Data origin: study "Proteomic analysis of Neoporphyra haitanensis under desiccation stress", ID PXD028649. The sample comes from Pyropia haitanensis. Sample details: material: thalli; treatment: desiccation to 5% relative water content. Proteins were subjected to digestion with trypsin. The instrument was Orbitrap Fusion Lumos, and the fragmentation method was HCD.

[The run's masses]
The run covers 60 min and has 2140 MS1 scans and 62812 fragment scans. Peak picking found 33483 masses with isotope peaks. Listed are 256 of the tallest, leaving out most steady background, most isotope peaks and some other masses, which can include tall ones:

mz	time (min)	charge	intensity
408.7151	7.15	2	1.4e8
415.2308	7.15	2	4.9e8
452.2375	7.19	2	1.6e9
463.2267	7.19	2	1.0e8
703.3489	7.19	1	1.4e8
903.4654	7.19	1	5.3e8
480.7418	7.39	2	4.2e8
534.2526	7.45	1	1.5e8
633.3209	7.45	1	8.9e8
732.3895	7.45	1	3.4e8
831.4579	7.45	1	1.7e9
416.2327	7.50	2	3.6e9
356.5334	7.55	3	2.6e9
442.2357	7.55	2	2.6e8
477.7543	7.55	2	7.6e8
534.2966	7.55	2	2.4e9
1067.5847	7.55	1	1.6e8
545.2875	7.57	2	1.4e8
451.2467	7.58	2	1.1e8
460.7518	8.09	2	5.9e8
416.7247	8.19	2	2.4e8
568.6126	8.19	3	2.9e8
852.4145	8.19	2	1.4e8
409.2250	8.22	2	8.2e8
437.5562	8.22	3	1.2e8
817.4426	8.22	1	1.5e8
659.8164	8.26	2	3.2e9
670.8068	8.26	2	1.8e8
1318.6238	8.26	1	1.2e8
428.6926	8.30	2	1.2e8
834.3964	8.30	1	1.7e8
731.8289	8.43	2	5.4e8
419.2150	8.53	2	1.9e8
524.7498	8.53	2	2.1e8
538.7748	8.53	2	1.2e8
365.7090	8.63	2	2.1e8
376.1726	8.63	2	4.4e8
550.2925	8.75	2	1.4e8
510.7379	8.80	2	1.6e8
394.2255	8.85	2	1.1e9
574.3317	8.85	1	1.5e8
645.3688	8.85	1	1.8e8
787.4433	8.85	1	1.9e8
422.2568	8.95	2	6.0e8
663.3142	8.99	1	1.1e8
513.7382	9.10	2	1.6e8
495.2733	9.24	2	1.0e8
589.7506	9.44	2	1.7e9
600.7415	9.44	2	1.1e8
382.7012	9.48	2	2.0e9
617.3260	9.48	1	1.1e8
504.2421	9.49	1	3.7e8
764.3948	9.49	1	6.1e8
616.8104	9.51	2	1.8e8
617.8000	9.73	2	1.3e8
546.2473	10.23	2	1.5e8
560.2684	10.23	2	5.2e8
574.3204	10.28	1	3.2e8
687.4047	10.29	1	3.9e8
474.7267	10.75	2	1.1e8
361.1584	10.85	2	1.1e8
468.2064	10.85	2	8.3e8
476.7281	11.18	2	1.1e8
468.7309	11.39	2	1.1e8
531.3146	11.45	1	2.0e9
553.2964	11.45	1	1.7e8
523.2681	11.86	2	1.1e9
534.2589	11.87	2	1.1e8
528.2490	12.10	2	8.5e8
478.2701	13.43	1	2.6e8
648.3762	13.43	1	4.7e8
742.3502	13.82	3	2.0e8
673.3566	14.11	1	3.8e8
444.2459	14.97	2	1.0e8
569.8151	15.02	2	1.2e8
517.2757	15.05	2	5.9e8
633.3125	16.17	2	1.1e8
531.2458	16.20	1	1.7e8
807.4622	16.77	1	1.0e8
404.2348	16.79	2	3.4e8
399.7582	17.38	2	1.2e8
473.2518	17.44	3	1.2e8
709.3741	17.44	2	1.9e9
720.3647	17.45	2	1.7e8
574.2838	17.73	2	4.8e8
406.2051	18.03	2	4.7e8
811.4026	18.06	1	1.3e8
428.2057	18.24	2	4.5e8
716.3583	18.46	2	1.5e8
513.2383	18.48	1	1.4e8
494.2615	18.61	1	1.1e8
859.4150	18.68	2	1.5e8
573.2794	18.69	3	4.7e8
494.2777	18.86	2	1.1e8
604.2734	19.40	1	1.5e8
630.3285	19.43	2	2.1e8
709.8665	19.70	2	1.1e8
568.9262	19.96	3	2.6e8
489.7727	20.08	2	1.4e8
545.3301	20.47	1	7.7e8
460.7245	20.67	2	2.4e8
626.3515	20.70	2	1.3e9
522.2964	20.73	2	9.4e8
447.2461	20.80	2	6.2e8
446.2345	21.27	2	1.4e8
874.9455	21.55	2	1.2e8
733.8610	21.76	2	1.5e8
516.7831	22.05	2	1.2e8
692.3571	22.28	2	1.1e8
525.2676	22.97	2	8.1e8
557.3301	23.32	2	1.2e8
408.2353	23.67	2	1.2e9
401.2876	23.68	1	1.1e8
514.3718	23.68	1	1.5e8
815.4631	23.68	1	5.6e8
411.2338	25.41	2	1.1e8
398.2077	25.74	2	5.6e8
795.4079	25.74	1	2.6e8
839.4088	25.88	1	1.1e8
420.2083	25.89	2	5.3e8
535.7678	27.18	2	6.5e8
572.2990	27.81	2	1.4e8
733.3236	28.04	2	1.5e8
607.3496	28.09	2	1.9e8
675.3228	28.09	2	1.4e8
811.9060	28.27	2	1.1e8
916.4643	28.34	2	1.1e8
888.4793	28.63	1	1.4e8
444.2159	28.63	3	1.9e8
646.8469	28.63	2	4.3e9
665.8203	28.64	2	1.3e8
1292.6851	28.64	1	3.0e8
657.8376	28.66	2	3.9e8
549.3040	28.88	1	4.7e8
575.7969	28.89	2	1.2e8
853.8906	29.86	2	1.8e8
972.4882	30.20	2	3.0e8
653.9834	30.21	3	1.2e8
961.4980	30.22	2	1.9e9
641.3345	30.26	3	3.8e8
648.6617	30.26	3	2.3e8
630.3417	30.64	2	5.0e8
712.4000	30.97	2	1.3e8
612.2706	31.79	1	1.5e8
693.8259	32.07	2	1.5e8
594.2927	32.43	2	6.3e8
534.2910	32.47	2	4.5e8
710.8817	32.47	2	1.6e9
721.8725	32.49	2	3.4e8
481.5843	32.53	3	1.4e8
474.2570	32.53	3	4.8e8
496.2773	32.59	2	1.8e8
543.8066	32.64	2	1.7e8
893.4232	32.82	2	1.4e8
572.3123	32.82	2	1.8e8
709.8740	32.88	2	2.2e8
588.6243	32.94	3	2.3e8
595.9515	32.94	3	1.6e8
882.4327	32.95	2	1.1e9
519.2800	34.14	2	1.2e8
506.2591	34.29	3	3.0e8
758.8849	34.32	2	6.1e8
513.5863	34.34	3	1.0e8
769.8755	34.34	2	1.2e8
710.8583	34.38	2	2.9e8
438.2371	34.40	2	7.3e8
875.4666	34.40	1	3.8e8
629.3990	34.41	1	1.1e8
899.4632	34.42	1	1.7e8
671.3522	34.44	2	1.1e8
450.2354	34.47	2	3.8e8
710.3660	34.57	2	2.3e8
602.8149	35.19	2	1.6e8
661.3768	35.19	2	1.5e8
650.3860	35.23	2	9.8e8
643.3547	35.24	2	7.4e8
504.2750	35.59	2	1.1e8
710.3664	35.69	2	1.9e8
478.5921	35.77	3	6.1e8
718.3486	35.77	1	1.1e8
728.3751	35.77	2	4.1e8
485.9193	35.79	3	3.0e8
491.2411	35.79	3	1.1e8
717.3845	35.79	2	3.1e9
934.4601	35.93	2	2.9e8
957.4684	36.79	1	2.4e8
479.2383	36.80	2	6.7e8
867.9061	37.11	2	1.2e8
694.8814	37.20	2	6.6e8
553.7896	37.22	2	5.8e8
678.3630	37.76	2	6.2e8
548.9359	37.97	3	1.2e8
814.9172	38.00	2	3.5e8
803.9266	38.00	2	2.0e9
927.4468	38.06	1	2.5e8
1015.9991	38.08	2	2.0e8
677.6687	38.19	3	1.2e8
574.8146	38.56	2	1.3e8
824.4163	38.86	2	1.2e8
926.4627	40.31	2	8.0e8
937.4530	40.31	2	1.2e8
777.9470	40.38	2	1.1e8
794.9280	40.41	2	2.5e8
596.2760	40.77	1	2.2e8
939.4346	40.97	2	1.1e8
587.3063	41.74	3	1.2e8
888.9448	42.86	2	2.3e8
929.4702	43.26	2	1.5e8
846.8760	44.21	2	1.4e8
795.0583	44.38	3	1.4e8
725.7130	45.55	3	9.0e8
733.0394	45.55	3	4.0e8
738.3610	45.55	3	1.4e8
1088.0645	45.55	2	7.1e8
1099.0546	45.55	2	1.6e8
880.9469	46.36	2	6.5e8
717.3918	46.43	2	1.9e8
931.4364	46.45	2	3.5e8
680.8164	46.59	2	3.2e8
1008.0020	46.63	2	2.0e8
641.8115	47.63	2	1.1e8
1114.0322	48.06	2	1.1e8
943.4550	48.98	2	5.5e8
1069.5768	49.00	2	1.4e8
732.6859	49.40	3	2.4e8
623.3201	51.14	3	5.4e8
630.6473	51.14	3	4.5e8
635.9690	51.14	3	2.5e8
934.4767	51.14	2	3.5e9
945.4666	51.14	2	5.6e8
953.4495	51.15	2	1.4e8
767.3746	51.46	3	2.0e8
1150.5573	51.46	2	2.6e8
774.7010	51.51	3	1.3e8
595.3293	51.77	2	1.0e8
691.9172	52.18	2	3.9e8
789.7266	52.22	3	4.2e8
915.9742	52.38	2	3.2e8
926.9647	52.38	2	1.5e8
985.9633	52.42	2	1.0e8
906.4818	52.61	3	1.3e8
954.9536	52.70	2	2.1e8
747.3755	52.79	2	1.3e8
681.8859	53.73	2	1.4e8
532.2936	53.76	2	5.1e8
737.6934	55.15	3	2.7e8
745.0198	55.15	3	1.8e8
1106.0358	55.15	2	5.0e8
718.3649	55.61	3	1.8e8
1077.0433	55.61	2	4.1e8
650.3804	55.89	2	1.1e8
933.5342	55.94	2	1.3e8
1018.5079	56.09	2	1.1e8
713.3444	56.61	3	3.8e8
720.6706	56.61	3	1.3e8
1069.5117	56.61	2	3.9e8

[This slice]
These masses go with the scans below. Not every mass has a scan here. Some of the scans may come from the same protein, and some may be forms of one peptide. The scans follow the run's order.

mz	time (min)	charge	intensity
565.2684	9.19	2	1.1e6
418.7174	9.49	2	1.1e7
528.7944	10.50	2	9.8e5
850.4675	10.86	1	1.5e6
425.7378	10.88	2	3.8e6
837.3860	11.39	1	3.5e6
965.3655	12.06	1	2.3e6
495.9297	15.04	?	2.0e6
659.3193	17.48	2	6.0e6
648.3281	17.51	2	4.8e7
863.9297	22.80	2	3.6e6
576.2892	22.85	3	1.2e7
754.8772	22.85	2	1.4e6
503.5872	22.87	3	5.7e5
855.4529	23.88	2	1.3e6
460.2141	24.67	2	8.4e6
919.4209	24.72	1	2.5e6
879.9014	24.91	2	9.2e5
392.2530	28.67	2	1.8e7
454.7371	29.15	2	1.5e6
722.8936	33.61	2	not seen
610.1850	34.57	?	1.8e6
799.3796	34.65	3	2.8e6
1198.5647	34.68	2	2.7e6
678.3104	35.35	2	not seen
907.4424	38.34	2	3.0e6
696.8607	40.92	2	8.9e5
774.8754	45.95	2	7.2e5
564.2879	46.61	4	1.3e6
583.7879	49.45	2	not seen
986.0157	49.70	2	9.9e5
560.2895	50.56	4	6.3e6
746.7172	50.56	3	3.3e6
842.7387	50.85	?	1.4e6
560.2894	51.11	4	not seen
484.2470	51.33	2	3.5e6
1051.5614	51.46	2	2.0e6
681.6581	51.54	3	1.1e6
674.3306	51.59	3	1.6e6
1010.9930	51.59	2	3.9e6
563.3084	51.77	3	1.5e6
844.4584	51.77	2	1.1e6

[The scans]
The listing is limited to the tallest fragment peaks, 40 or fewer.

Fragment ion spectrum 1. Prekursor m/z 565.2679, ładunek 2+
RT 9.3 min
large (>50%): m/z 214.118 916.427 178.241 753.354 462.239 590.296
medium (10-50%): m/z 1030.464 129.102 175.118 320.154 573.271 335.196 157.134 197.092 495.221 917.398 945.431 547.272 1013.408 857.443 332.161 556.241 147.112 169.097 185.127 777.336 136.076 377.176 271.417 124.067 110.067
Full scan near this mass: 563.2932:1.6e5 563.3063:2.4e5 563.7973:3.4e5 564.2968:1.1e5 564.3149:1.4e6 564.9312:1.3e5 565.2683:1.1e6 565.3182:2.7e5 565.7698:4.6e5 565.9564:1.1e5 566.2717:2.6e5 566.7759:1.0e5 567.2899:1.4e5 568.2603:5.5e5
Fragment matches: y1 (147.112) | y4 (462.239) | y5 (590.296) | y6 (753.354) | y7 (916.427) | y8 (1030.464) | b2 (214.118) | b3 (377.176) | y1-18 (129.102) | y5-17 (573.271) | b2-17 (197.092) | imm. Y (136.076)
Suggested sequence: VNYYQSNNK
Confidence: confident, 99%
Protein: Uncharacterized protein ycf54 (ycf54, Q1XDT3, Pyropia yezoensis)

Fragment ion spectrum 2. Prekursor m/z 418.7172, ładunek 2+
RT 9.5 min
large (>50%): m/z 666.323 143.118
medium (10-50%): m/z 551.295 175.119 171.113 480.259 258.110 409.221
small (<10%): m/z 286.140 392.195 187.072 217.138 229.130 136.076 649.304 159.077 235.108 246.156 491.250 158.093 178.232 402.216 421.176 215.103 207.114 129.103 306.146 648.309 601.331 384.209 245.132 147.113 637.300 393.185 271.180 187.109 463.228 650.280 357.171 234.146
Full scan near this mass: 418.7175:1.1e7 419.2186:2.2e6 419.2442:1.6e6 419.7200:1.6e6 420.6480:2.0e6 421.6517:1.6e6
Fragment matches: y1 (175.119) | y2 (246.156) | y3 (409.221) | y4 (480.259) | y5 (551.295) | y6 (666.323) | b2 (171.113) | b3 (286.140) | y1-17 (158.093) | y2-17 (229.130) | y3-17 (392.195) | y4-17 (463.228) | y6-18 (648.309) | a2 (143.118) | int DA-28 (159.077) | int DA (187.072) | int VD-28 (187.109) | int AY-28 (207.114) | int VD (215.103) | int AY (235.108) | int DAA (258.110) | int AAY (306.146) | int DAAY (421.176) | imm. Y (136.076)
Suggested sequence: AVDAAYAR
Confidence: confident, 99%
Protein: Uncharacterized protein (I4F81_009202, A0ACC3C8S1, Pyropia yezoensis)

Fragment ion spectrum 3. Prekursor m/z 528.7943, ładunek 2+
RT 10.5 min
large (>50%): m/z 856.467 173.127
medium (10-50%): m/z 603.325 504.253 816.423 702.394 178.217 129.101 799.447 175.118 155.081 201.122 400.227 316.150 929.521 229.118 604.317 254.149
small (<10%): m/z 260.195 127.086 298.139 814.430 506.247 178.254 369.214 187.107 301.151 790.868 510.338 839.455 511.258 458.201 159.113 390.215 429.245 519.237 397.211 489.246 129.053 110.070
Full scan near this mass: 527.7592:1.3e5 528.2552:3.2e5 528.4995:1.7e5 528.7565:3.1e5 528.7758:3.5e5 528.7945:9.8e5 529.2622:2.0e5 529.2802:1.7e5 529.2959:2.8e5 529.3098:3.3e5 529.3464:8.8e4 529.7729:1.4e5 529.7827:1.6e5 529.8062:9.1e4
Fragment matches: y1 (175.118) | y3 (390.215) | y4 (504.253) | y5 (603.325) | y6 (702.394) | y7 (799.447) | y7^2+ (400.227) | y8 (856.467) | b2 (201.122) | y8-17 (839.455) | a2 (173.127) | int GP-28 (127.086) | int GP (155.081) | int VGP (254.149) | int VNS (301.151)
Suggested sequence: TVGPVVNSQR
Confidence: confident, 99%
Protein: Uncharacterized protein (I4F81_004900, A0ACC3BXX6, Pyropia yezoensis)

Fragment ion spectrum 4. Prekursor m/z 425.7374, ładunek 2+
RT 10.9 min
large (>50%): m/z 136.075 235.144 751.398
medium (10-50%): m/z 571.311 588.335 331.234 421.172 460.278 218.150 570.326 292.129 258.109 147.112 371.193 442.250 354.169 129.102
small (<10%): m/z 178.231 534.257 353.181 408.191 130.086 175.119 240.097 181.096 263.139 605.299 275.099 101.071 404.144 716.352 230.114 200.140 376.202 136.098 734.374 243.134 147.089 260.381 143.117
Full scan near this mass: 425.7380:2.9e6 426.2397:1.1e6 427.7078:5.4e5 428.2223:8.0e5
Fragment matches: y1 (147.112) | y2 (218.150) | y3 (331.234) | y4 (460.278) | y5 (588.335) | y6 (751.398) | y6^2+ (376.202) | b2 (263.139) | y1-18 (129.102) | y1-17 (130.086) | y2-18 (200.140) | y5-18 (570.326) | y5-17 (571.311) | y6-17 (734.374) | a2 (235.144) | int QE-28 (230.114) | int QE-18 (240.097) | int EL (243.134) | int QE (258.109) | int YQ (292.129) | int QEL-18 (353.181) | int QEL (371.193) | int YQE (421.172) | int YQEL (534.257) | imm. Q (101.071) | imm. Y (136.075)
Suggested sequence: VYQELAK
Confidence: confident, 98%
Protein: Uncharacterized protein (I4F81_004203, A0ACC3BVX3, Pyropia yezoensis)

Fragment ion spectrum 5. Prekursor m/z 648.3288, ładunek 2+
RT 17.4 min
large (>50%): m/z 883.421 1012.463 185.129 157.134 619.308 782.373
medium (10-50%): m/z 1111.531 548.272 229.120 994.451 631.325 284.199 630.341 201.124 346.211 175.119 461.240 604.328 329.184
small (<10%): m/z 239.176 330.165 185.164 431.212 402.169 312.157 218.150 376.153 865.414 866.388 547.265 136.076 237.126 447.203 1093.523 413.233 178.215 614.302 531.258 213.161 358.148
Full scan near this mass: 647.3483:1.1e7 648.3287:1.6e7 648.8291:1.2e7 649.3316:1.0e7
Fragment matches: y2 (218.150) | y3 (346.211) | y4 (461.240) | y5 (548.272) | y6 (619.308) | y7 (782.373) | y8 (883.421) | y9 (1012.463) | y10 (1111.531) | b2 (185.129) | b3 (284.199) | y2-17 (201.124) | y3-17 (329.184) | y8-18 (865.414) | y8-17 (866.388) | y9-18 (994.451) | y10-18 (1093.523) | y10-18^2+ (547.265) | a2 (157.134) | int LV-28 (185.164) | int LV (213.161) | int VE (229.120) | int VET-18 (312.157) | int VET (330.165) | imm. Y (136.076)
Suggested sequence: ALVETYASDQAK
Confidence: confident, 99%
Protein: Cytosolic ascorbate peroxidase (APX, B3VT95, Pyropia haitanensis)

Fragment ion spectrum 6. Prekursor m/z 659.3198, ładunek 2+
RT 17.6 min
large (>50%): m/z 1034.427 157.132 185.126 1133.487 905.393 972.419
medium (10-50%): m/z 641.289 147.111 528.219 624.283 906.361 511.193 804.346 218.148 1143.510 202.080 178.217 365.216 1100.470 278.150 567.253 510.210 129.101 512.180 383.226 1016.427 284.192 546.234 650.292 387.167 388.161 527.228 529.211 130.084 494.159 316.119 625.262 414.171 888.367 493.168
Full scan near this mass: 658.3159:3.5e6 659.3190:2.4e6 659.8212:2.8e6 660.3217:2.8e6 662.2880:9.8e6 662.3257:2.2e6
Against scan 5, this peptide measures about 21.98 Da heavier. Recurring here: that scan's b2, b3 and y2. Shifted by that mass: that scan's y6 to 641.289, y7 to 804.346, y8 to 905.393, y9 to 1034.427.
Fragment matches: y1 (147.111) | y2 (218.148) | y6 (641.289) | y7 (804.346) | y8 (905.393) | y9 (1034.427) | y10 (1133.487) | y10^2+ (567.253) | b2 (185.126) | b3 (284.192) | b9 (972.419) | b10 (1100.470) | y1-18 (129.101) | y1-17 (130.084) | y8-17 (888.367) | y9-18 (1016.427) | a2 (157.132)
Suggested sequence: ALVETYASDQAK + a sodium ion in place of a proton (+21.982 Da) (site open)
Confidence: probable, 90%
Protein: Cytosolic ascorbate peroxidase (APX, B3VT95, Pyropia haitanensis)

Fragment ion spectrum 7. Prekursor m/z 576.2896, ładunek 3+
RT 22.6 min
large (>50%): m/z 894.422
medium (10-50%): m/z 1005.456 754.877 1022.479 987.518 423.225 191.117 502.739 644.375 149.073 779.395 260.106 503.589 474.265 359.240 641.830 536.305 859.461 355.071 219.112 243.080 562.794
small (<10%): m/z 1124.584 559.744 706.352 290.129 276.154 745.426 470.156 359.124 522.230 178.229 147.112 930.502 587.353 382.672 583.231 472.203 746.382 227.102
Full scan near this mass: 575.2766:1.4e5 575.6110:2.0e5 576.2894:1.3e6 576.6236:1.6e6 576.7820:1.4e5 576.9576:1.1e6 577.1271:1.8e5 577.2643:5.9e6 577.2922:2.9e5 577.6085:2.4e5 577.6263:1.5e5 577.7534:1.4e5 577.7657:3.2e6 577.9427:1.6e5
Fragment matches: y3 (359.240) | y4 (474.265) | y5 (587.353) | y6 (644.375) | y7 (745.426) | y8 (859.461) | y9 (930.502) | y10 (987.518) | y11 (1124.584) | y11^2+ (562.794) | y13^2+ (641.830) | y14^2+ (706.352) | y15^2+ (754.877) | y15^3+ (503.589) | b2 (219.112) | a2 (191.117) | int PESAH (522.230)
Suggested sequence: FAPESAHGANTGLDIAR
Confidence: confident, 99%
Protein: Cytosolic ascorbate peroxidase (APX, B3VT95, Pyropia haitanensis)
Probable co-eluting peptide: MQDNEIFEK (2+), giving y1 (147.112) | b2 (260.106) | y2 (276.154) | y3 (423.225) | y4 (536.305) | y6 (779.395) | y7 (894.422) | y8 (1022.479)

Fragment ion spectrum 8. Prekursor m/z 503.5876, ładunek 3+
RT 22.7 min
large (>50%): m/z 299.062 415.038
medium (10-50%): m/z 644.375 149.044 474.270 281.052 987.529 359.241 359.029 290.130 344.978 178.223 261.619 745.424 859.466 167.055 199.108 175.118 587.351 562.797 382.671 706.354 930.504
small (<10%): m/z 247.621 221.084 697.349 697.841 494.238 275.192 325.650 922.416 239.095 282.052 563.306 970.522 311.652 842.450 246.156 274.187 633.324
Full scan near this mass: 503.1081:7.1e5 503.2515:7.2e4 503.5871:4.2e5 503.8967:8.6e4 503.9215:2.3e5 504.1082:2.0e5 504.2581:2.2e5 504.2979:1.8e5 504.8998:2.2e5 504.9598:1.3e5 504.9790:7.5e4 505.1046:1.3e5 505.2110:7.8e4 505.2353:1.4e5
Relative to scan 7, the neutral mass is about 218.11 Da lighter. The two peak together, so the shorter may have broken off the longer in the ion source. Shared peaks include that scan's y5, y6, y7, y8, y9, y10, y11^2+ and y14^2+.
Fragment matches: y1 (175.118) | y2 (246.156) | y3 (359.241) | y4 (474.270) | y5 (587.351) | y6 (644.375) | y7 (745.424) | y8 (859.466) | y9 (930.504) | y10 (987.529) | y11^2+ (562.797) | y14^2+ (706.354) | b5^2+ (261.619) | b6^2+ (290.130) | b7^2+ (325.650) | b8^2+ (382.671) | b10 (922.416) | y8-17 (842.450) | y13-17^2+ (633.324) | y14-18^2+ (697.349) | y14-17^2+ (697.841) | a2 (199.108)
Suggested sequence: PESAHGANTGLDIAR
Confidence: confident, 99%
Protein: Cytosolic ascorbate peroxidase (APX, B3VT95, Pyropia haitanensis)

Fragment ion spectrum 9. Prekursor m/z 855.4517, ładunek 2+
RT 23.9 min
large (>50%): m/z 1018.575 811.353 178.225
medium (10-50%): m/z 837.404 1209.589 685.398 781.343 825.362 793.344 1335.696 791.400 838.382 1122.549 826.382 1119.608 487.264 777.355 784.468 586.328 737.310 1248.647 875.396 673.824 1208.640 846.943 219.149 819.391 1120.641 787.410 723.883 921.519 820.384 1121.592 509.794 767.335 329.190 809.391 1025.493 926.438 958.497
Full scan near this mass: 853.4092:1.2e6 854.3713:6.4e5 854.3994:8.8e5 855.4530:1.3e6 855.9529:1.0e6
Fragment matches: y3 (329.190) | y5 (487.264) | y6 (586.328) | y7 (685.398) | y8 (784.468) | y9 (921.519) | y10 (1018.575) | y10^2+ (509.794) | y11 (1119.608) | y12 (1248.647) | y13 (1335.696) | b8 (926.438) | b9 (1025.493) | y14-17^2+ (723.883) | a2 (219.149) | parent-17^2+ (846.943)
Suggested sequence: VFQSETPHVVVGTPGR
Confidence: confident, 99%
Protein: Uncharacterized protein (I4F81_006750, A0ACC3C2I9, Pyropia yezoensis)

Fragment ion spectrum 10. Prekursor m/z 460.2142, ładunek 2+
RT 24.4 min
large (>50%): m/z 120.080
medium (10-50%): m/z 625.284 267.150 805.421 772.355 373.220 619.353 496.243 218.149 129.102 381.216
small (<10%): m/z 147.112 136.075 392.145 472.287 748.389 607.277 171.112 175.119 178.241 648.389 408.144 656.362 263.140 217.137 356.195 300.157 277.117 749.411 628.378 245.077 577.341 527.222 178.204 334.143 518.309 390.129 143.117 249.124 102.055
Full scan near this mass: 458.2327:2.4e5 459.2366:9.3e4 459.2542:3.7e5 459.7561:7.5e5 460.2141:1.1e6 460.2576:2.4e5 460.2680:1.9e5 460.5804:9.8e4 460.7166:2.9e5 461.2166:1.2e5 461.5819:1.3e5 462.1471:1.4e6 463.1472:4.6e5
Fragment matches: y1 (147.112) | y2 (218.149) | y3 (381.216) | y4 (496.243) | y5 (625.284) | y6 (772.355) | y1-18 (129.102) | y5-18 (607.277) | a2 (267.150) | int ED (245.077) | int FE-28 (249.124) | int FE (277.117) | int EDY-18 (390.129) | int FED (392.145) | int EDY (408.144) | imm. E (102.055) | imm. F (120.080) | imm. Y (136.075)
Suggested sequence: FFEDYAK
Confidence: confident, 99%
Protein: Cytosolic ascorbate peroxidase (APX, B3VT95, Pyropia haitanensis)
Probable co-eluting peptide: LGEFVPTR (2+), giving b2 (171.112) | y1 (175.119) | b3 (300.157) | y3 (373.220) | y4 (472.287) | y7 (805.421)

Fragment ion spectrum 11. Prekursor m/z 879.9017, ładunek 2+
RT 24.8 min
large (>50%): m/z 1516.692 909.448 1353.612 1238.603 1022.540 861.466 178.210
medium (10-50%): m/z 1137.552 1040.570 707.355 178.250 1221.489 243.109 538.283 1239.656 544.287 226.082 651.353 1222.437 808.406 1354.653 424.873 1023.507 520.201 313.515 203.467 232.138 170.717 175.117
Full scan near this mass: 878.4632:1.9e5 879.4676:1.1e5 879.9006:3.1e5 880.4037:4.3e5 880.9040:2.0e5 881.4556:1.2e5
Fragment matches: y1 (175.117) | y2 (232.138) | y5 (544.287) | y6 (707.355) | y7 (808.406) | y8 (909.448) | y9 (1022.540) | y10 (1137.552) | y11 (1238.603) | y12 (1353.612) | y13 (1516.692) | b2 (243.109) | b2-17 (226.082)
Suggested sequence: NQYDTDITTYSPQGR
Confidence: confident, 99%
Protein: Uncharacterized protein (I4F81_005996, A0ACC3C007, Pyropia yezoensis)

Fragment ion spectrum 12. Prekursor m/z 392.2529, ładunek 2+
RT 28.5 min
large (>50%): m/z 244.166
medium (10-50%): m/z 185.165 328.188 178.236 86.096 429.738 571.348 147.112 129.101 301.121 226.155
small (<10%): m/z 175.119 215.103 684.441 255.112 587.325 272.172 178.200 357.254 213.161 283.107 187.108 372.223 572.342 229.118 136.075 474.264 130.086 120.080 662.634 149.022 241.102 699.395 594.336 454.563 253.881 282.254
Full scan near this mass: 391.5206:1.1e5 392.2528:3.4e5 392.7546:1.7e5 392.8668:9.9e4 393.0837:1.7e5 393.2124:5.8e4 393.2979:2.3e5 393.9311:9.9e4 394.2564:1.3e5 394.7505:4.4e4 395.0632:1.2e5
Fragment matches: y1 (147.112) | y2 (244.166) | y3 (357.254) | y5 (571.348) | y6 (684.441) | b2 (213.161) | b3 (328.188) | y1-18 (129.101) | y1-17 (130.086) | y2-18 (226.155) | a2 (185.165) | int DV-28 (187.108) | int DV (215.103) | int LD (229.118) | imm. L/I (86.096)
Suggested sequence: VLDVIPK
Confidence: confident, 99%
Protein: Uncharacterized protein (I4F81_003392, A0ACC3BS32, Pyropia yezoensis)

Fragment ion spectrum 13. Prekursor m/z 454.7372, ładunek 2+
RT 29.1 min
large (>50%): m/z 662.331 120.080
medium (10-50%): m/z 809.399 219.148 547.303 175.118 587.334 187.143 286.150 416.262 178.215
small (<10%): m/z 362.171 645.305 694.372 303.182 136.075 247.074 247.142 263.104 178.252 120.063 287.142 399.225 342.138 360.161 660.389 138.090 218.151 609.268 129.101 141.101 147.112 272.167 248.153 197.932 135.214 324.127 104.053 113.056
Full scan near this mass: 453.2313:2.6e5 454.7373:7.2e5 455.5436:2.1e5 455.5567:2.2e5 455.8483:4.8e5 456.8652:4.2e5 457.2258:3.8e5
Fragment matches: y1 (175.118) | y3 (416.262) | y4 (547.303) | y5 (662.331) | y6 (809.399) | b2 (247.142) | b3 (362.171) | y2-17 (286.150) | y5-17 (645.305) | a2 (219.148) | int DM (247.074) | int FD (263.104) | int DMI (360.161) | imm. M (104.053) | imm. F (120.080)
Suggested sequence: VFDMIQR
Confidence: confident, 99%
Protein: Uncharacterized protein (I4F81_006750, A0ACC3C2I9, Pyropia yezoensis)

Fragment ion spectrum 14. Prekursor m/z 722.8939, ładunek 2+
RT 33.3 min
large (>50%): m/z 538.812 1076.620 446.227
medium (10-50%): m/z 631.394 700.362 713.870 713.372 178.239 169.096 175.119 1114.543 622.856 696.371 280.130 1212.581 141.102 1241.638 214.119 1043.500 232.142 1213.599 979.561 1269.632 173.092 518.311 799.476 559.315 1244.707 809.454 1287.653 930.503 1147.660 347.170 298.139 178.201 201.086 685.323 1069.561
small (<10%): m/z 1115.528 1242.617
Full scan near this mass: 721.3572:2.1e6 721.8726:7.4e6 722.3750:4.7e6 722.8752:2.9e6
Fragment matches: y4 (446.227) | y5 (559.315) | y6 (696.371) | y7 (809.454) | y9 (979.561) | y10 (1076.620) | y10^2+ (538.812) | y11 (1147.660) | y12 (1244.707) | y12^2+ (622.856) | b2 (201.086) | b3 (298.139) | b3-18 (280.130) | a2 (173.092) | int AP-28 (141.102) | int AP (169.096) | int PGLLH (518.311) | int PGLLHL (631.394)
Suggested sequence: EAPAPGLLHLPSDK
Confidence: confident, 99%
Protein: Cytosolic ascorbate peroxidase (APX, B3VT95, Pyropia haitanensis)

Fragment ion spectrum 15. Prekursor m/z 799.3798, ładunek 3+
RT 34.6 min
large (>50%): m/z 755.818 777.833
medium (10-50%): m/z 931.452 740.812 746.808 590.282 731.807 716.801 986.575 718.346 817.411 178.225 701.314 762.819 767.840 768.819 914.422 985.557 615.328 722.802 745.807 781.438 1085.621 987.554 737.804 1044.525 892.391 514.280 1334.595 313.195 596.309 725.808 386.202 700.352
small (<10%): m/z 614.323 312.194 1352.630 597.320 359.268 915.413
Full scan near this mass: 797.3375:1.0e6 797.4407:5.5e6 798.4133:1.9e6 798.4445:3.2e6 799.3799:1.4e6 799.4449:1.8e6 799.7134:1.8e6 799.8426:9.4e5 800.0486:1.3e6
Fragment matches: y5 (590.282) | y6 (718.346) | y9 (1044.525) | y3-18 (386.202) | y6-17 (701.314) | b14-18 (1334.595)
Suggested sequence: AGISNLTGYEDSGSVNIQGEEQK
Confidence: possible, 60%
Protein: Uncharacterized protein (I4F81_003392, A0ACC3BS32, Pyropia yezoensis), if the peptide is right

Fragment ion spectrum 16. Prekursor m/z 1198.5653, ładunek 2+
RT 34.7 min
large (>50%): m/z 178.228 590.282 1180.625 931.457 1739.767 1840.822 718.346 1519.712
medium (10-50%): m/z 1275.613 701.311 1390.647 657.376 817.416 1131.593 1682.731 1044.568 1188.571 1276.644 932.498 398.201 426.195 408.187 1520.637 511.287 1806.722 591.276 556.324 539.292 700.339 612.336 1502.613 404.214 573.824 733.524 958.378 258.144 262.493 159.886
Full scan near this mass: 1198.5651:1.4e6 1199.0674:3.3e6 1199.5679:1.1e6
Fragment matches: y3 (404.214) | y5 (590.282) | y6 (718.346) | y11 (1188.571) | y12 (1275.613) | y13 (1390.647) | y14 (1519.712) | y15 (1682.731) | y16 (1739.767) | y17 (1840.822) | y2-17 (258.144) | y6-18 (700.339) | y6-17 (701.311) | b5-17 (426.195) | b6-17 (539.292)
Suggested sequence: AGISNLTGYEDSGSVNIQGEEQK
Confidence: probable, 90%
Protein: Uncharacterized protein (I4F81_003392, A0ACC3BS32, Pyropia yezoensis)

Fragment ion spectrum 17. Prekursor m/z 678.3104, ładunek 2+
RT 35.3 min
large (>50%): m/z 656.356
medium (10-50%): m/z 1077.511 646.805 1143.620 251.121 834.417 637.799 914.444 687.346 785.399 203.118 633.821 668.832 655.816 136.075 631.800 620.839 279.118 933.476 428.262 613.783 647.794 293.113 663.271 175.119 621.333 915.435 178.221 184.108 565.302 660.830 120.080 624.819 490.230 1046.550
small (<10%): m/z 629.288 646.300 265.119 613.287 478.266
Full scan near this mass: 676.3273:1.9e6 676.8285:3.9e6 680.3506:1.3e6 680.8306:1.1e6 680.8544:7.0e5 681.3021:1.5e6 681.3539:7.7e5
Fragment matches: y1 (175.119) | y4 (428.262) | y6 (656.356) | y7 (785.399) | y8 (914.444) | y9 (1077.511) | b2 (279.118) | a2 (251.121) | imm. F (120.080) | imm. Y (136.075)
Suggested sequence: FMYEEPMPVGR
Confidence: confident, 99%
Protein: Uncharacterized protein (I4F81_005996, A0ACC3C007, Pyropia yezoensis)

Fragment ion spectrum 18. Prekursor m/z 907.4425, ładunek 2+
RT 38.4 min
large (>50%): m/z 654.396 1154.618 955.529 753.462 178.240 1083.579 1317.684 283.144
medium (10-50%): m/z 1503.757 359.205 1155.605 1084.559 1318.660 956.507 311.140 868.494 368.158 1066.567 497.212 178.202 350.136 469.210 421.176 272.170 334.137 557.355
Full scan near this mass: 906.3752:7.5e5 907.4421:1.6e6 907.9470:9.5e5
Fragment matches: y2 (272.170) | y3 (359.205) | y6 (654.396) | y7 (753.462) | y8 (868.494) | y9 (955.529) | y10 (1083.579) | y11 (1154.618) | y12 (1317.684) | y14 (1503.757) | b2 (311.140) | b3 (368.158) | b4 (497.212) | y10-17 (1066.567) | a2 (283.144) | a4 (469.210) | int GEY (350.136) | int GEYA (421.176)
Suggested sequence: YFGEYAQSDVPVVSPR
Confidence: confident, 99%
Protein: Uncharacterized protein (I4F81_005763, A0ACC3C083, Pyropia yezoensis)

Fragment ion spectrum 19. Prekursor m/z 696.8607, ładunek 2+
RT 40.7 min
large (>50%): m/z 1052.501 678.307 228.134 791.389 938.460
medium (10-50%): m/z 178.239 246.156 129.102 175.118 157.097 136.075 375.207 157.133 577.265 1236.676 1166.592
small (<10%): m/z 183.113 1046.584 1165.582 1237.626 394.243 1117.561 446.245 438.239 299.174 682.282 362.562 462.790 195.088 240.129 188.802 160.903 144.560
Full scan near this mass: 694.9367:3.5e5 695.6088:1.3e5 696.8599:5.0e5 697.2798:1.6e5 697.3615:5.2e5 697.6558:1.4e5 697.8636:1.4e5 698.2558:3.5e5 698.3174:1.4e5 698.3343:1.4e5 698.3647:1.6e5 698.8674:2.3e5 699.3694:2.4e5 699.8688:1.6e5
Fragment matches: y1 (175.118) | y2 (246.156) | y5 (577.265) | y6 (678.307) | y7 (791.389) | y8 (938.460) | y9 (1052.501) | y10 (1165.582) | b2 (157.097) | b3 (228.134) | b5-17 (438.239) | a2 (129.102) | y10 13C (1166.592)
Suggested sequence: GVAINFITSEDAR
Confidence: confident, 99%
Protein: Uncharacterized protein (I4F81_006750, A0ACC3C2I9, Pyropia yezoensis)

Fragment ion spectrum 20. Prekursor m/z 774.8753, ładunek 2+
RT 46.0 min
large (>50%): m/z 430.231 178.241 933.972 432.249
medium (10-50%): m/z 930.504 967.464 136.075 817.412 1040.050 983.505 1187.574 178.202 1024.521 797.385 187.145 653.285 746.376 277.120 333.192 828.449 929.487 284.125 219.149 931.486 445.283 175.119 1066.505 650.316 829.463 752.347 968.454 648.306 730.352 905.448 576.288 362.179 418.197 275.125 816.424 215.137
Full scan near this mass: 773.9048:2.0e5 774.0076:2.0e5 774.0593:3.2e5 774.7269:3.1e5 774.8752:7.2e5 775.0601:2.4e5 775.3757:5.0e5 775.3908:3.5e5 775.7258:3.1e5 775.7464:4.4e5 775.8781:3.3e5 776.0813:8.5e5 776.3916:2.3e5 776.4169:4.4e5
Fragment matches: y4 (430.231) | y6 (650.316) | y7 (797.385) | y10 (1024.521) | y11 (1187.574) | b2 (215.137) | b3 (362.179) | a2 (187.145) | int PAD (284.125) | imm. Y (136.075)
Suggested sequence: TLM[Oxidation]YGGIFGYPADK
Confidence: probable, 90%
Protein: Uncharacterized protein (I4F81_003392, A0ACC3BS32, Pyropia yezoensis)

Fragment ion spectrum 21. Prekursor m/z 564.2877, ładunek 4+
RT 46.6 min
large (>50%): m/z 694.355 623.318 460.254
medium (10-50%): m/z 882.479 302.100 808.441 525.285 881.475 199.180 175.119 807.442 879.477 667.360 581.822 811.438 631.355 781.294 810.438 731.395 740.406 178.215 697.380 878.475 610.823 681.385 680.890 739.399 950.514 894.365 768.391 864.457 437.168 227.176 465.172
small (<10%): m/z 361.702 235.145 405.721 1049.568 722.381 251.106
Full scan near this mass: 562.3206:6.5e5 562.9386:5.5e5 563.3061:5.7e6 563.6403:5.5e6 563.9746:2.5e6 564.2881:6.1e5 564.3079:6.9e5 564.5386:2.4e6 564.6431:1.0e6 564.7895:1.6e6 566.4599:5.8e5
Fragment matches: y11 (1049.568) | y11^2+ (525.285) | y12^2+ (581.822) | y13^2+ (631.355) | y14^2+ (680.890) | b7 (781.294) | b8 (894.365) | y14^2+ 13C (681.385)
Suggested sequence: M[Oxidation]GFNDAEIVVLSGAHTLGAAHK
Confidence: possible, 60%
Protein: Cytosolic ascorbate peroxidase (APX, B3VT95, Pyropia haitanensis), if the peptide is right
Probable co-eluting peptide: IINEPTAAAIAYGLDR (3+), giving y1 (175.119) | b2 (227.176) | y4 (460.254) | y5 (623.318) | y6 (694.355) | b7 (739.399) | y7 (807.442) | b8 (810.438) | y8 (878.475) | b9 (881.475)

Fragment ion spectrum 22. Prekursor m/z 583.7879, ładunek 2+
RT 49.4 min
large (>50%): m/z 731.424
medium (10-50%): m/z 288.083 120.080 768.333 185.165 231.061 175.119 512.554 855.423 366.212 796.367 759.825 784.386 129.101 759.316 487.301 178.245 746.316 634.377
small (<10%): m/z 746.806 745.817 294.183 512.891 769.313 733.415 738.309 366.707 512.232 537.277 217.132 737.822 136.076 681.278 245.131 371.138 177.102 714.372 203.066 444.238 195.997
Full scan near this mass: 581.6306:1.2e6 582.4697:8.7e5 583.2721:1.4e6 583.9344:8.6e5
Fragment matches: y1 (175.119) | y4 (487.301) | y5 (634.377) | y6 (731.424) | y6^2+ (366.212) | b2 (231.061) | b3 (288.083) | a2 (203.066) | int FP-28 (217.132) | int FP (245.131) | imm. F (120.080)
Suggested sequence: DDGFPFLQAR via the M+1 peak
Confidence: confident, 99%
Protein: Uncharacterized protein (I4F81_005763, A0ACC3C083, Pyropia yezoensis)

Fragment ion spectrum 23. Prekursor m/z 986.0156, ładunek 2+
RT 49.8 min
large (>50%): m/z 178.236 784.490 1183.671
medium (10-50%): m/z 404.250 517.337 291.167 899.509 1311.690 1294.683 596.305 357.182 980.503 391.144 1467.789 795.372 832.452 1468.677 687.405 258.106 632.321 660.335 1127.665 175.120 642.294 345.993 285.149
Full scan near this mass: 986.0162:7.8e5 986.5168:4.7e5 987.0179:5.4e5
Fragment matches: y3 (291.167) | y4 (404.250) | y5 (517.337) | y8 (784.490) | y9 (899.509) | y12 (1183.671) | y15 (1467.789) | b4 (357.182) | y13-17 (1294.683) | b7-64 (596.305) | b7-18 (642.294)
Suggested sequence: LGADM[Oxidation]GVQGNLDPAVLLGSK
Confidence: probable, 90%
Protein: Uncharacterized protein (I4F81_004203, A0ACC3BVX3, Pyropia yezoensis)

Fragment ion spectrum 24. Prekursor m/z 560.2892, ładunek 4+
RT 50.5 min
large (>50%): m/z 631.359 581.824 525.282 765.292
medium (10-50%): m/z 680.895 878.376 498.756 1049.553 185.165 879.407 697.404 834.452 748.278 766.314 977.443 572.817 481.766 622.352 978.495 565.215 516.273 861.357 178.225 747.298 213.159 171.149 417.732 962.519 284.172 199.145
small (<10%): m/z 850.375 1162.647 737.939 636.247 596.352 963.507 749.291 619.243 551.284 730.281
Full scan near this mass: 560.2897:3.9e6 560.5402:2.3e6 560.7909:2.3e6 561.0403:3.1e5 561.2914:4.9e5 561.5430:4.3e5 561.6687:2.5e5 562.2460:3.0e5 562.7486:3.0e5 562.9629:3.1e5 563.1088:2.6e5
Fragment matches: y2 (284.172) | y6 (596.352) | y7 (697.404) | y8 (834.452) | y8^2+ (417.732) | y10 (962.519) | y10^2+ (481.766) | y11 (1049.553) | y11^2+ (525.282) | y12 (1162.647) | y12^2+ (581.824) | y13^2+ (631.359) | y14^2+ (680.895) | b5 (565.215) | b6 (636.247) | b7 (765.292) | b8 (878.376) | b9 (977.443) | y11-18^2+ (516.273) | y12-18^2+ (572.817) | y13-18^2+ (622.352) | b8-17 (861.357) | int VV-28 (171.149) | int IV-28 (185.165) | int VV (199.145) | int IV (213.159)
Suggested sequence: MGFNDAEIVVLSGAHTLGAAHK
Confidence: confident, 99%
Protein: Cytosolic ascorbate peroxidase (APX, B3VT95, Pyropia haitanensis)

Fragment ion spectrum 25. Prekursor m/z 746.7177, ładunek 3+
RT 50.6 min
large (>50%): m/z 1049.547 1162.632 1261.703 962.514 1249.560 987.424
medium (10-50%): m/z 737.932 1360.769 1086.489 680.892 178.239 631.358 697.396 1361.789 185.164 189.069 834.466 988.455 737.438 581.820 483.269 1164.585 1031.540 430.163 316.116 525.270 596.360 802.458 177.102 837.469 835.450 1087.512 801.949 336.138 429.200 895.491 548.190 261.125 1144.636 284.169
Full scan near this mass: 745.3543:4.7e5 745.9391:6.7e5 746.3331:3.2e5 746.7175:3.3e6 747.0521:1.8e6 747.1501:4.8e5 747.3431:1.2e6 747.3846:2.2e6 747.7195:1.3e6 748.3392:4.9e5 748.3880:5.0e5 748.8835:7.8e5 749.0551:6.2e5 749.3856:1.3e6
Same neutral mass as scan 24, at another charge and at about the same time. Recurring here: scan 24's y8, y10, y11, y11^2+, y12, y12^2+, y13^2+ and y14^2+.
Fragment matches: y2 (284.169) | y5 (483.269) | y6 (596.360) | y7 (697.396) | y8 (834.466) | y10 (962.514) | y11 (1049.547) | y11^2+ (525.270) | y12 (1162.632) | y12^2+ (581.820) | y13 (1261.703) | y13^2+ (631.358) | y14 (1360.769) | y14^2+ (680.892) | y15^2+ (737.438) | y16^2+ (801.949) | y17^2+ (837.469) | b2 (189.069) | b3 (336.138) | y11-18 (1031.540) | y12-18 (1144.636) | b5-17 (548.190) | int DAE (316.116) | int DAEI (429.200) | y16^2+ 13C (802.458)
Suggested sequence: MGFNDAEIVVLSGAHTLGAAHK
Confidence: confident, 99%
Protein: Cytosolic ascorbate peroxidase (APX, B3VT95, Pyropia haitanensis)

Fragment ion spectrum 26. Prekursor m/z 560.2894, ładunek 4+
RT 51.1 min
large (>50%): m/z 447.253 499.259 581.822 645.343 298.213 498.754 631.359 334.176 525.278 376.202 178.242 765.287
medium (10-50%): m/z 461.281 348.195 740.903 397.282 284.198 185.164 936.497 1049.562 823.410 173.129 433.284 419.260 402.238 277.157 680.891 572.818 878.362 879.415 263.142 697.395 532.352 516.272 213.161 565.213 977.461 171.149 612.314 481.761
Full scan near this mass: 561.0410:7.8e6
Same precursor as scan 24. The peaks in common include scan 24's b8, y7, y10^2+, y11, y11^2+, y12^2+, y13^2+ and y14^2+.
Fragment matches: y7 (697.395) | y10^2+ (481.761) | y11 (1049.562) | y11^2+ (525.278) | y12^2+ (581.822) | y13^2+ (631.359) | y14^2+ (680.891) | b5 (565.213) | b7 (765.287) | b8 (878.362) | y11-18^2+ (516.272) | y12-18^2+ (572.818)
Suggested sequence: MGFNDAEIVVLSGAHTLGAAHK
Confidence: probable, 90%
Protein: Cytosolic ascorbate peroxidase (APX, B3VT95, Pyropia haitanensis)

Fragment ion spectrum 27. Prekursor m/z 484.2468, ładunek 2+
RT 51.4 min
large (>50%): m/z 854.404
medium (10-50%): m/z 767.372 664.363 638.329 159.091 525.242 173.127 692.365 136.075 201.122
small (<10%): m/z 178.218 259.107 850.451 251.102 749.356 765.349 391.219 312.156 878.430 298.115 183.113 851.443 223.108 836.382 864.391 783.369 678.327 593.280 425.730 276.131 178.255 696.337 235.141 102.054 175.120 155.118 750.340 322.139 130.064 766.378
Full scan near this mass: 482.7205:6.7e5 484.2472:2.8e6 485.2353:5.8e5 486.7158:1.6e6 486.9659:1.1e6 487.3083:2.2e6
Fragment matches: none made
Suggested sequence: no peptide assigned

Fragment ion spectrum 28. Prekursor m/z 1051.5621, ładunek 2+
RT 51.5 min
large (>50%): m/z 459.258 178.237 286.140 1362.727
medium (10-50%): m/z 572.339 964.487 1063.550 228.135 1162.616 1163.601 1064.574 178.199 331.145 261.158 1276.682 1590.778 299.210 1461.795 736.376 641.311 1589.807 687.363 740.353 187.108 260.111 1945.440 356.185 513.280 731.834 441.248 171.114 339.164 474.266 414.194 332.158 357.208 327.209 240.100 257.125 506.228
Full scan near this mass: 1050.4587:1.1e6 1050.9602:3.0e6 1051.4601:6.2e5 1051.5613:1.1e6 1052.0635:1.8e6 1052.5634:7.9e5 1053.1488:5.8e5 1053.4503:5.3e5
Fragment matches: y2 (261.158) | y4 (459.258) | y5 (572.339) | y6 (687.363) | y8 (964.487) | y9 (1063.550) | y10 (1162.616) | y12 (1362.727) | y13 (1461.795) | b2 (171.114) | b3 (286.140) | y4-18 (441.248) | int VS (187.108) | int VQ (228.135) | int QQ (257.125) | int NYDL (506.228)
Suggested sequence: GIDVQQVSLVVNYDLPTNK
Confidence: confident, 99%
Protein: Uncharacterized protein (I4F81_006750, A0ACC3C2I9, Pyropia yezoensis)

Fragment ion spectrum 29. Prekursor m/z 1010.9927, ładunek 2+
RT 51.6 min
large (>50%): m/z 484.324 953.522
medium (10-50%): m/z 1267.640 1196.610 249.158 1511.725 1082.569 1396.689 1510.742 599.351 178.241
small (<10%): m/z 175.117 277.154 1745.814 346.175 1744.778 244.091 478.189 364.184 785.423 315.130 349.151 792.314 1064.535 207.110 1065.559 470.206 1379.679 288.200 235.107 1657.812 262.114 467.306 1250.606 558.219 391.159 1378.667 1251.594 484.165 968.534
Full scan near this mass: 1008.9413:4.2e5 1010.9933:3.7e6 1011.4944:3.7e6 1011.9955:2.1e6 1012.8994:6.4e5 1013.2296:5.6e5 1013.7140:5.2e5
Fragment matches: y1 (175.117) | y2 (288.200) | y4 (484.324) | y5 (599.351) | y6 (785.423) | y8 (953.522) | y9 (1082.569) | y10 (1196.610) | y11 (1267.640) | y12 (1396.689) | y13 (1510.742) | y14 (1657.812) | b2 (277.154) | b3 (364.184) | y4-17 (467.306) | y9-18 (1064.535) | y11-17 (1250.606) | y12-18 (1378.667) | y12-17 (1379.679) | b3-18 (346.175) | a2 (249.158) | int SF (235.107) | int NE (244.091) | int NEA (315.130) | int SFN (349.151) | int FNE (391.159) | int PAWD (470.206) | int SFNE (478.189)
Suggested sequence: IYSFNEANEPAWDPVLR
Confidence: confident, 99%
Protein: Uncharacterized protein (I4F81_003392, A0ACC3BS32, Pyropia yezoensis)

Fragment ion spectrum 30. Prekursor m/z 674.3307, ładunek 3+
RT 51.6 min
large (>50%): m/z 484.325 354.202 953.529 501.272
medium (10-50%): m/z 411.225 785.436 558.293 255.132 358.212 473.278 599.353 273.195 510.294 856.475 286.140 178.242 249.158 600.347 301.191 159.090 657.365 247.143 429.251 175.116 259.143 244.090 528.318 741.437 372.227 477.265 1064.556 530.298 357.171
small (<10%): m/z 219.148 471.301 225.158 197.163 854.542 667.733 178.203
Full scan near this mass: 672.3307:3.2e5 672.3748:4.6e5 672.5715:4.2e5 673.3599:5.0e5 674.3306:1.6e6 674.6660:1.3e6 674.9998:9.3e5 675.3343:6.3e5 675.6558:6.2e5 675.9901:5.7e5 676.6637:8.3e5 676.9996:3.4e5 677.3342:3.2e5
The same neutral mass as scan 29, in a different charge state and at about the same time. Recurring here: scan 29's y1, y4, y5, y6 and y8.
Fragment matches: y1 (175.116) | y4 (484.325) | y5 (599.353) | y6 (785.436) | y7 (856.475) | y8 (953.529) | y8^2+ (477.265) | y9-18 (1064.556) | b2-18 (259.143) | a2 (249.158) | imm. W (159.090)
Suggested sequence: IYSFNEANEPAWDPVLR
Confidence: probable, 90%
Protein: Uncharacterized protein (I4F81_003392, A0ACC3BS32, Pyropia yezoensis)

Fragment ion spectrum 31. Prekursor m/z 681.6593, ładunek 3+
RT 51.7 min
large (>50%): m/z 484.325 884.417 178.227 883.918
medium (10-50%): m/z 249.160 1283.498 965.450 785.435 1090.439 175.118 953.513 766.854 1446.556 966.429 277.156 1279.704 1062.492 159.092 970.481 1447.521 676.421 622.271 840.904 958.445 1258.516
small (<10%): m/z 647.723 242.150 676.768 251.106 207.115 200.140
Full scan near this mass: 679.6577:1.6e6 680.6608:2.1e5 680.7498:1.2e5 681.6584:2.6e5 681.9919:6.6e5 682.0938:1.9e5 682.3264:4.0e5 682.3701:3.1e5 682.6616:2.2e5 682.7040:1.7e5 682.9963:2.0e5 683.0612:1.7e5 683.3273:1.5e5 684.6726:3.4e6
Fragment matches: y1 (175.118) | y4 (484.325) | y6 (785.435) | y8 (953.513) | y13^2+ (766.854) | y15^2+ (883.918) | y16^2+ (965.450) | b2 (277.156) | b9 (1090.439) | b11 (1258.516) | a2 (249.160) | imm. W (159.092) | y15^2+ 13C (884.417)
Suggested sequence: IYSFNEANEPAWDPVLR with a sodium ion in place of a proton (+21.982 Da); the site is not settled
Confidence: possible, 40%
Protein: Uncharacterized protein (I4F81_003392, A0ACC3BS32, Pyropia yezoensis), if the peptide is right

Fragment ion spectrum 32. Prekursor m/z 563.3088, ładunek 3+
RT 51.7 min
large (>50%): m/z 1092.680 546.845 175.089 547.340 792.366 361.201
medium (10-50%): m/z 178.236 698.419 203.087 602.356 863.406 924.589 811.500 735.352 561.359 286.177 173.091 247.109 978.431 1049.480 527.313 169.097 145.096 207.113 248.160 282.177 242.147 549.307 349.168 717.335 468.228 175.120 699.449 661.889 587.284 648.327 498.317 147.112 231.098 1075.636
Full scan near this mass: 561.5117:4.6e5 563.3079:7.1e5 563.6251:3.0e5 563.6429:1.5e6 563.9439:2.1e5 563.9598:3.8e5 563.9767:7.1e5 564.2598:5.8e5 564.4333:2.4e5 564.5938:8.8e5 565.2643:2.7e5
Fragment matches: y1 (147.112) | y2 (248.160) | y5 (561.359) | y6 (698.419) | y7 (811.500) | y8 (924.589) | y9^2+ (498.317) | y10 (1092.680) | y10^2+ (546.845) | y12^2+ (661.889) | b2 (203.087) | y10-17 (1075.636) | y11-18^2+ (602.356) | a2 (175.089) | int PA (169.097) | int TE (231.098)
Suggested sequence: MAYTEPALLHSLLTK
Confidence: confident, 99%
Protein: Uncharacterized protein (I4F81_004203, A0ACC3BVX3, Pyropia yezoensis)
Probable co-eluting peptide: TALVAALADAGSTADWR (3+), giving b2 (173.091) | y1 (175.120) | b3 (286.177) | y2 (361.201) | y7 (792.366) | y8 (863.406) | y9 (978.431)

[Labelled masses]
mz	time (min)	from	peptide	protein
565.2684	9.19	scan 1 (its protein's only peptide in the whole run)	VNYYQSNNK	ycf54 (rests on one peptide)
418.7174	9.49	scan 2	AVDAAYAR	Uncharacterized protein (A0ACC3C8S1)
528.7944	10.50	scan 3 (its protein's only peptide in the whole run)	TVGPVVNSQR	Uncharacterized protein (A0ACC3BXX6) (rests on one peptide)
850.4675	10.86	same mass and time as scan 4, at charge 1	VYQELAK	Uncharacterized protein (A0ACC3BVX3)
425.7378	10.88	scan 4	VYQELAK	Uncharacterized protein (A0ACC3BVX3)
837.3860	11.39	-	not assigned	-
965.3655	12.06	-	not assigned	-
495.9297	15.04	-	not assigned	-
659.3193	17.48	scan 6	ALVETYASDQAK with a sodium ion in place of a proton (+21.982 Da) (unlocalised)	APX
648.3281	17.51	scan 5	ALVETYASDQAK	APX
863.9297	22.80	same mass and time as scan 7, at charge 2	FAPESAHGANTGLDIAR	APX
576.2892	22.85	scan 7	FAPESAHGANTGLDIAR	APX
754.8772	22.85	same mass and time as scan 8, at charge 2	PESAHGANTGLDIAR	APX
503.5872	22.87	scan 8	PESAHGANTGLDIAR	APX
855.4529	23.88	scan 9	VFQSETPHVVVGTPGR	Uncharacterized protein (A0ACC3C2I9)
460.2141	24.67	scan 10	FFEDYAK	APX
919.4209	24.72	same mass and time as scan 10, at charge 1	FFEDYAK	APX
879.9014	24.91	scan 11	NQYDTDITTYSPQGR	Uncharacterized protein (A0ACC3C007)
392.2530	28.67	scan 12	VLDVIPK	Uncharacterized protein (A0ACC3BS32)
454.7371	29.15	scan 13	VFDMIQR	Uncharacterized protein (A0ACC3C2I9)
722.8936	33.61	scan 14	EAPAPGLLHLPSDK	APX
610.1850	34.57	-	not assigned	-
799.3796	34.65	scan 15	AGISNLTGYEDSGSVNIQGEEQK (uncertain)	Uncharacterized protein (A0ACC3BS32), if the peptide is right
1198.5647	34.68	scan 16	AGISNLTGYEDSGSVNIQGEEQK	Uncharacterized protein (A0ACC3BS32)
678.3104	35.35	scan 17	FMYEEPMPVGR	Uncharacterized protein (A0ACC3C007)
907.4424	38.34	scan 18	YFGEYAQSDVPVVSPR	Uncharacterized protein (A0ACC3C083)
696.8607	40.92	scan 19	GVAINFITSEDAR	Uncharacterized protein (A0ACC3C2I9)
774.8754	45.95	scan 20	TLM[Oxidation]YGGIFGYPADK	Uncharacterized protein (A0ACC3BS32)
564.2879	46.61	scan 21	M[Oxidation]GFNDAEIVVLSGAHTLGAAHK (uncertain)	APX, if the peptide is right
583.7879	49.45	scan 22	DDGFPFLQAR via the M+1 peak	Uncharacterized protein (A0ACC3C083)
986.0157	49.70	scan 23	LGADM[Oxidation]GVQGNLDPAVLLGSK	Uncharacterized protein (A0ACC3BVX3)
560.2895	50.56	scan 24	MGFNDAEIVVLSGAHTLGAAHK	APX
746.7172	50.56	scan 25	MGFNDAEIVVLSGAHTLGAAHK	APX
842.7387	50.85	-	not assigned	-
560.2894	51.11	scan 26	MGFNDAEIVVLSGAHTLGAAHK	APX
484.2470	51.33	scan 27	not assigned	-
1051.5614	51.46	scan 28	GIDVQQVSLVVNYDLPTNK	Uncharacterized protein (A0ACC3C2I9)
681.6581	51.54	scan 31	IYSFNEANEPAWDPVLR + a sodium ion in place of a proton (+21.982 Da) (site open) (only a guess)	Uncharacterized protein (A0ACC3BS32), if the peptide is right
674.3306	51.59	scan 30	IYSFNEANEPAWDPVLR	Uncharacterized protein (A0ACC3BS32)
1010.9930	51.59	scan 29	IYSFNEANEPAWDPVLR	Uncharacterized protein (A0ACC3BS32)
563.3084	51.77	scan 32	MAYTEPALLHSLLTK	Uncharacterized protein (A0ACC3BVX3)
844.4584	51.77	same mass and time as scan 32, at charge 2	MAYTEPALLHSLLTK	Uncharacterized protein (A0ACC3BVX3)

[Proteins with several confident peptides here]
- Scans 4, 23 and 32: 3 peptides of Uncharacterized protein (I4F81_004203, A0ACC3BVX3, Pyropia yezoensis). These scans cover residues 102-108, 236-250 and 346-365 of its 413 residues.
- Scans 5, 6, 7, 8, 10, 14, 24, 25 and 26: 6 peptides of Cytosolic ascorbate peroxidase (APX, B3VT95, Pyropia haitanensis). These scans cover residues 52-68, 140-161, 188-201 and 211-229 of its 242 residues. Scan 21 may belong here too.
- Scans 9, 13, 19 and 28: 4 peptides of Uncharacterized protein (I4F81_006750, A0ACC3C2I9, Pyropia yezoensis). These scans cover residues 165-187, 354-372 and 389-401 of its 425 residues.
- Scans 11 and 17: 2 peptides of Uncharacterized protein (I4F81_005996, A0ACC3C007, Pyropia yezoensis). These scans cover residues 4-18 and 97-107 of its 299 residues.
- Scans 12, 16, 20, 29 and 30: 4 peptides of Uncharacterized protein (I4F81_003392, A0ACC3BS32, Pyropia yezoensis). These scans cover residues 87-109, 261-277, 309-322 and 356-362 of its 389 residues. Scans 15 and 31 may belong here too.
- Scans 18 and 22: 2 peptides of Uncharacterized protein (I4F81_005763, A0ACC3C083, Pyropia yezoensis). These scans cover residues 127-152 of its 328 residues.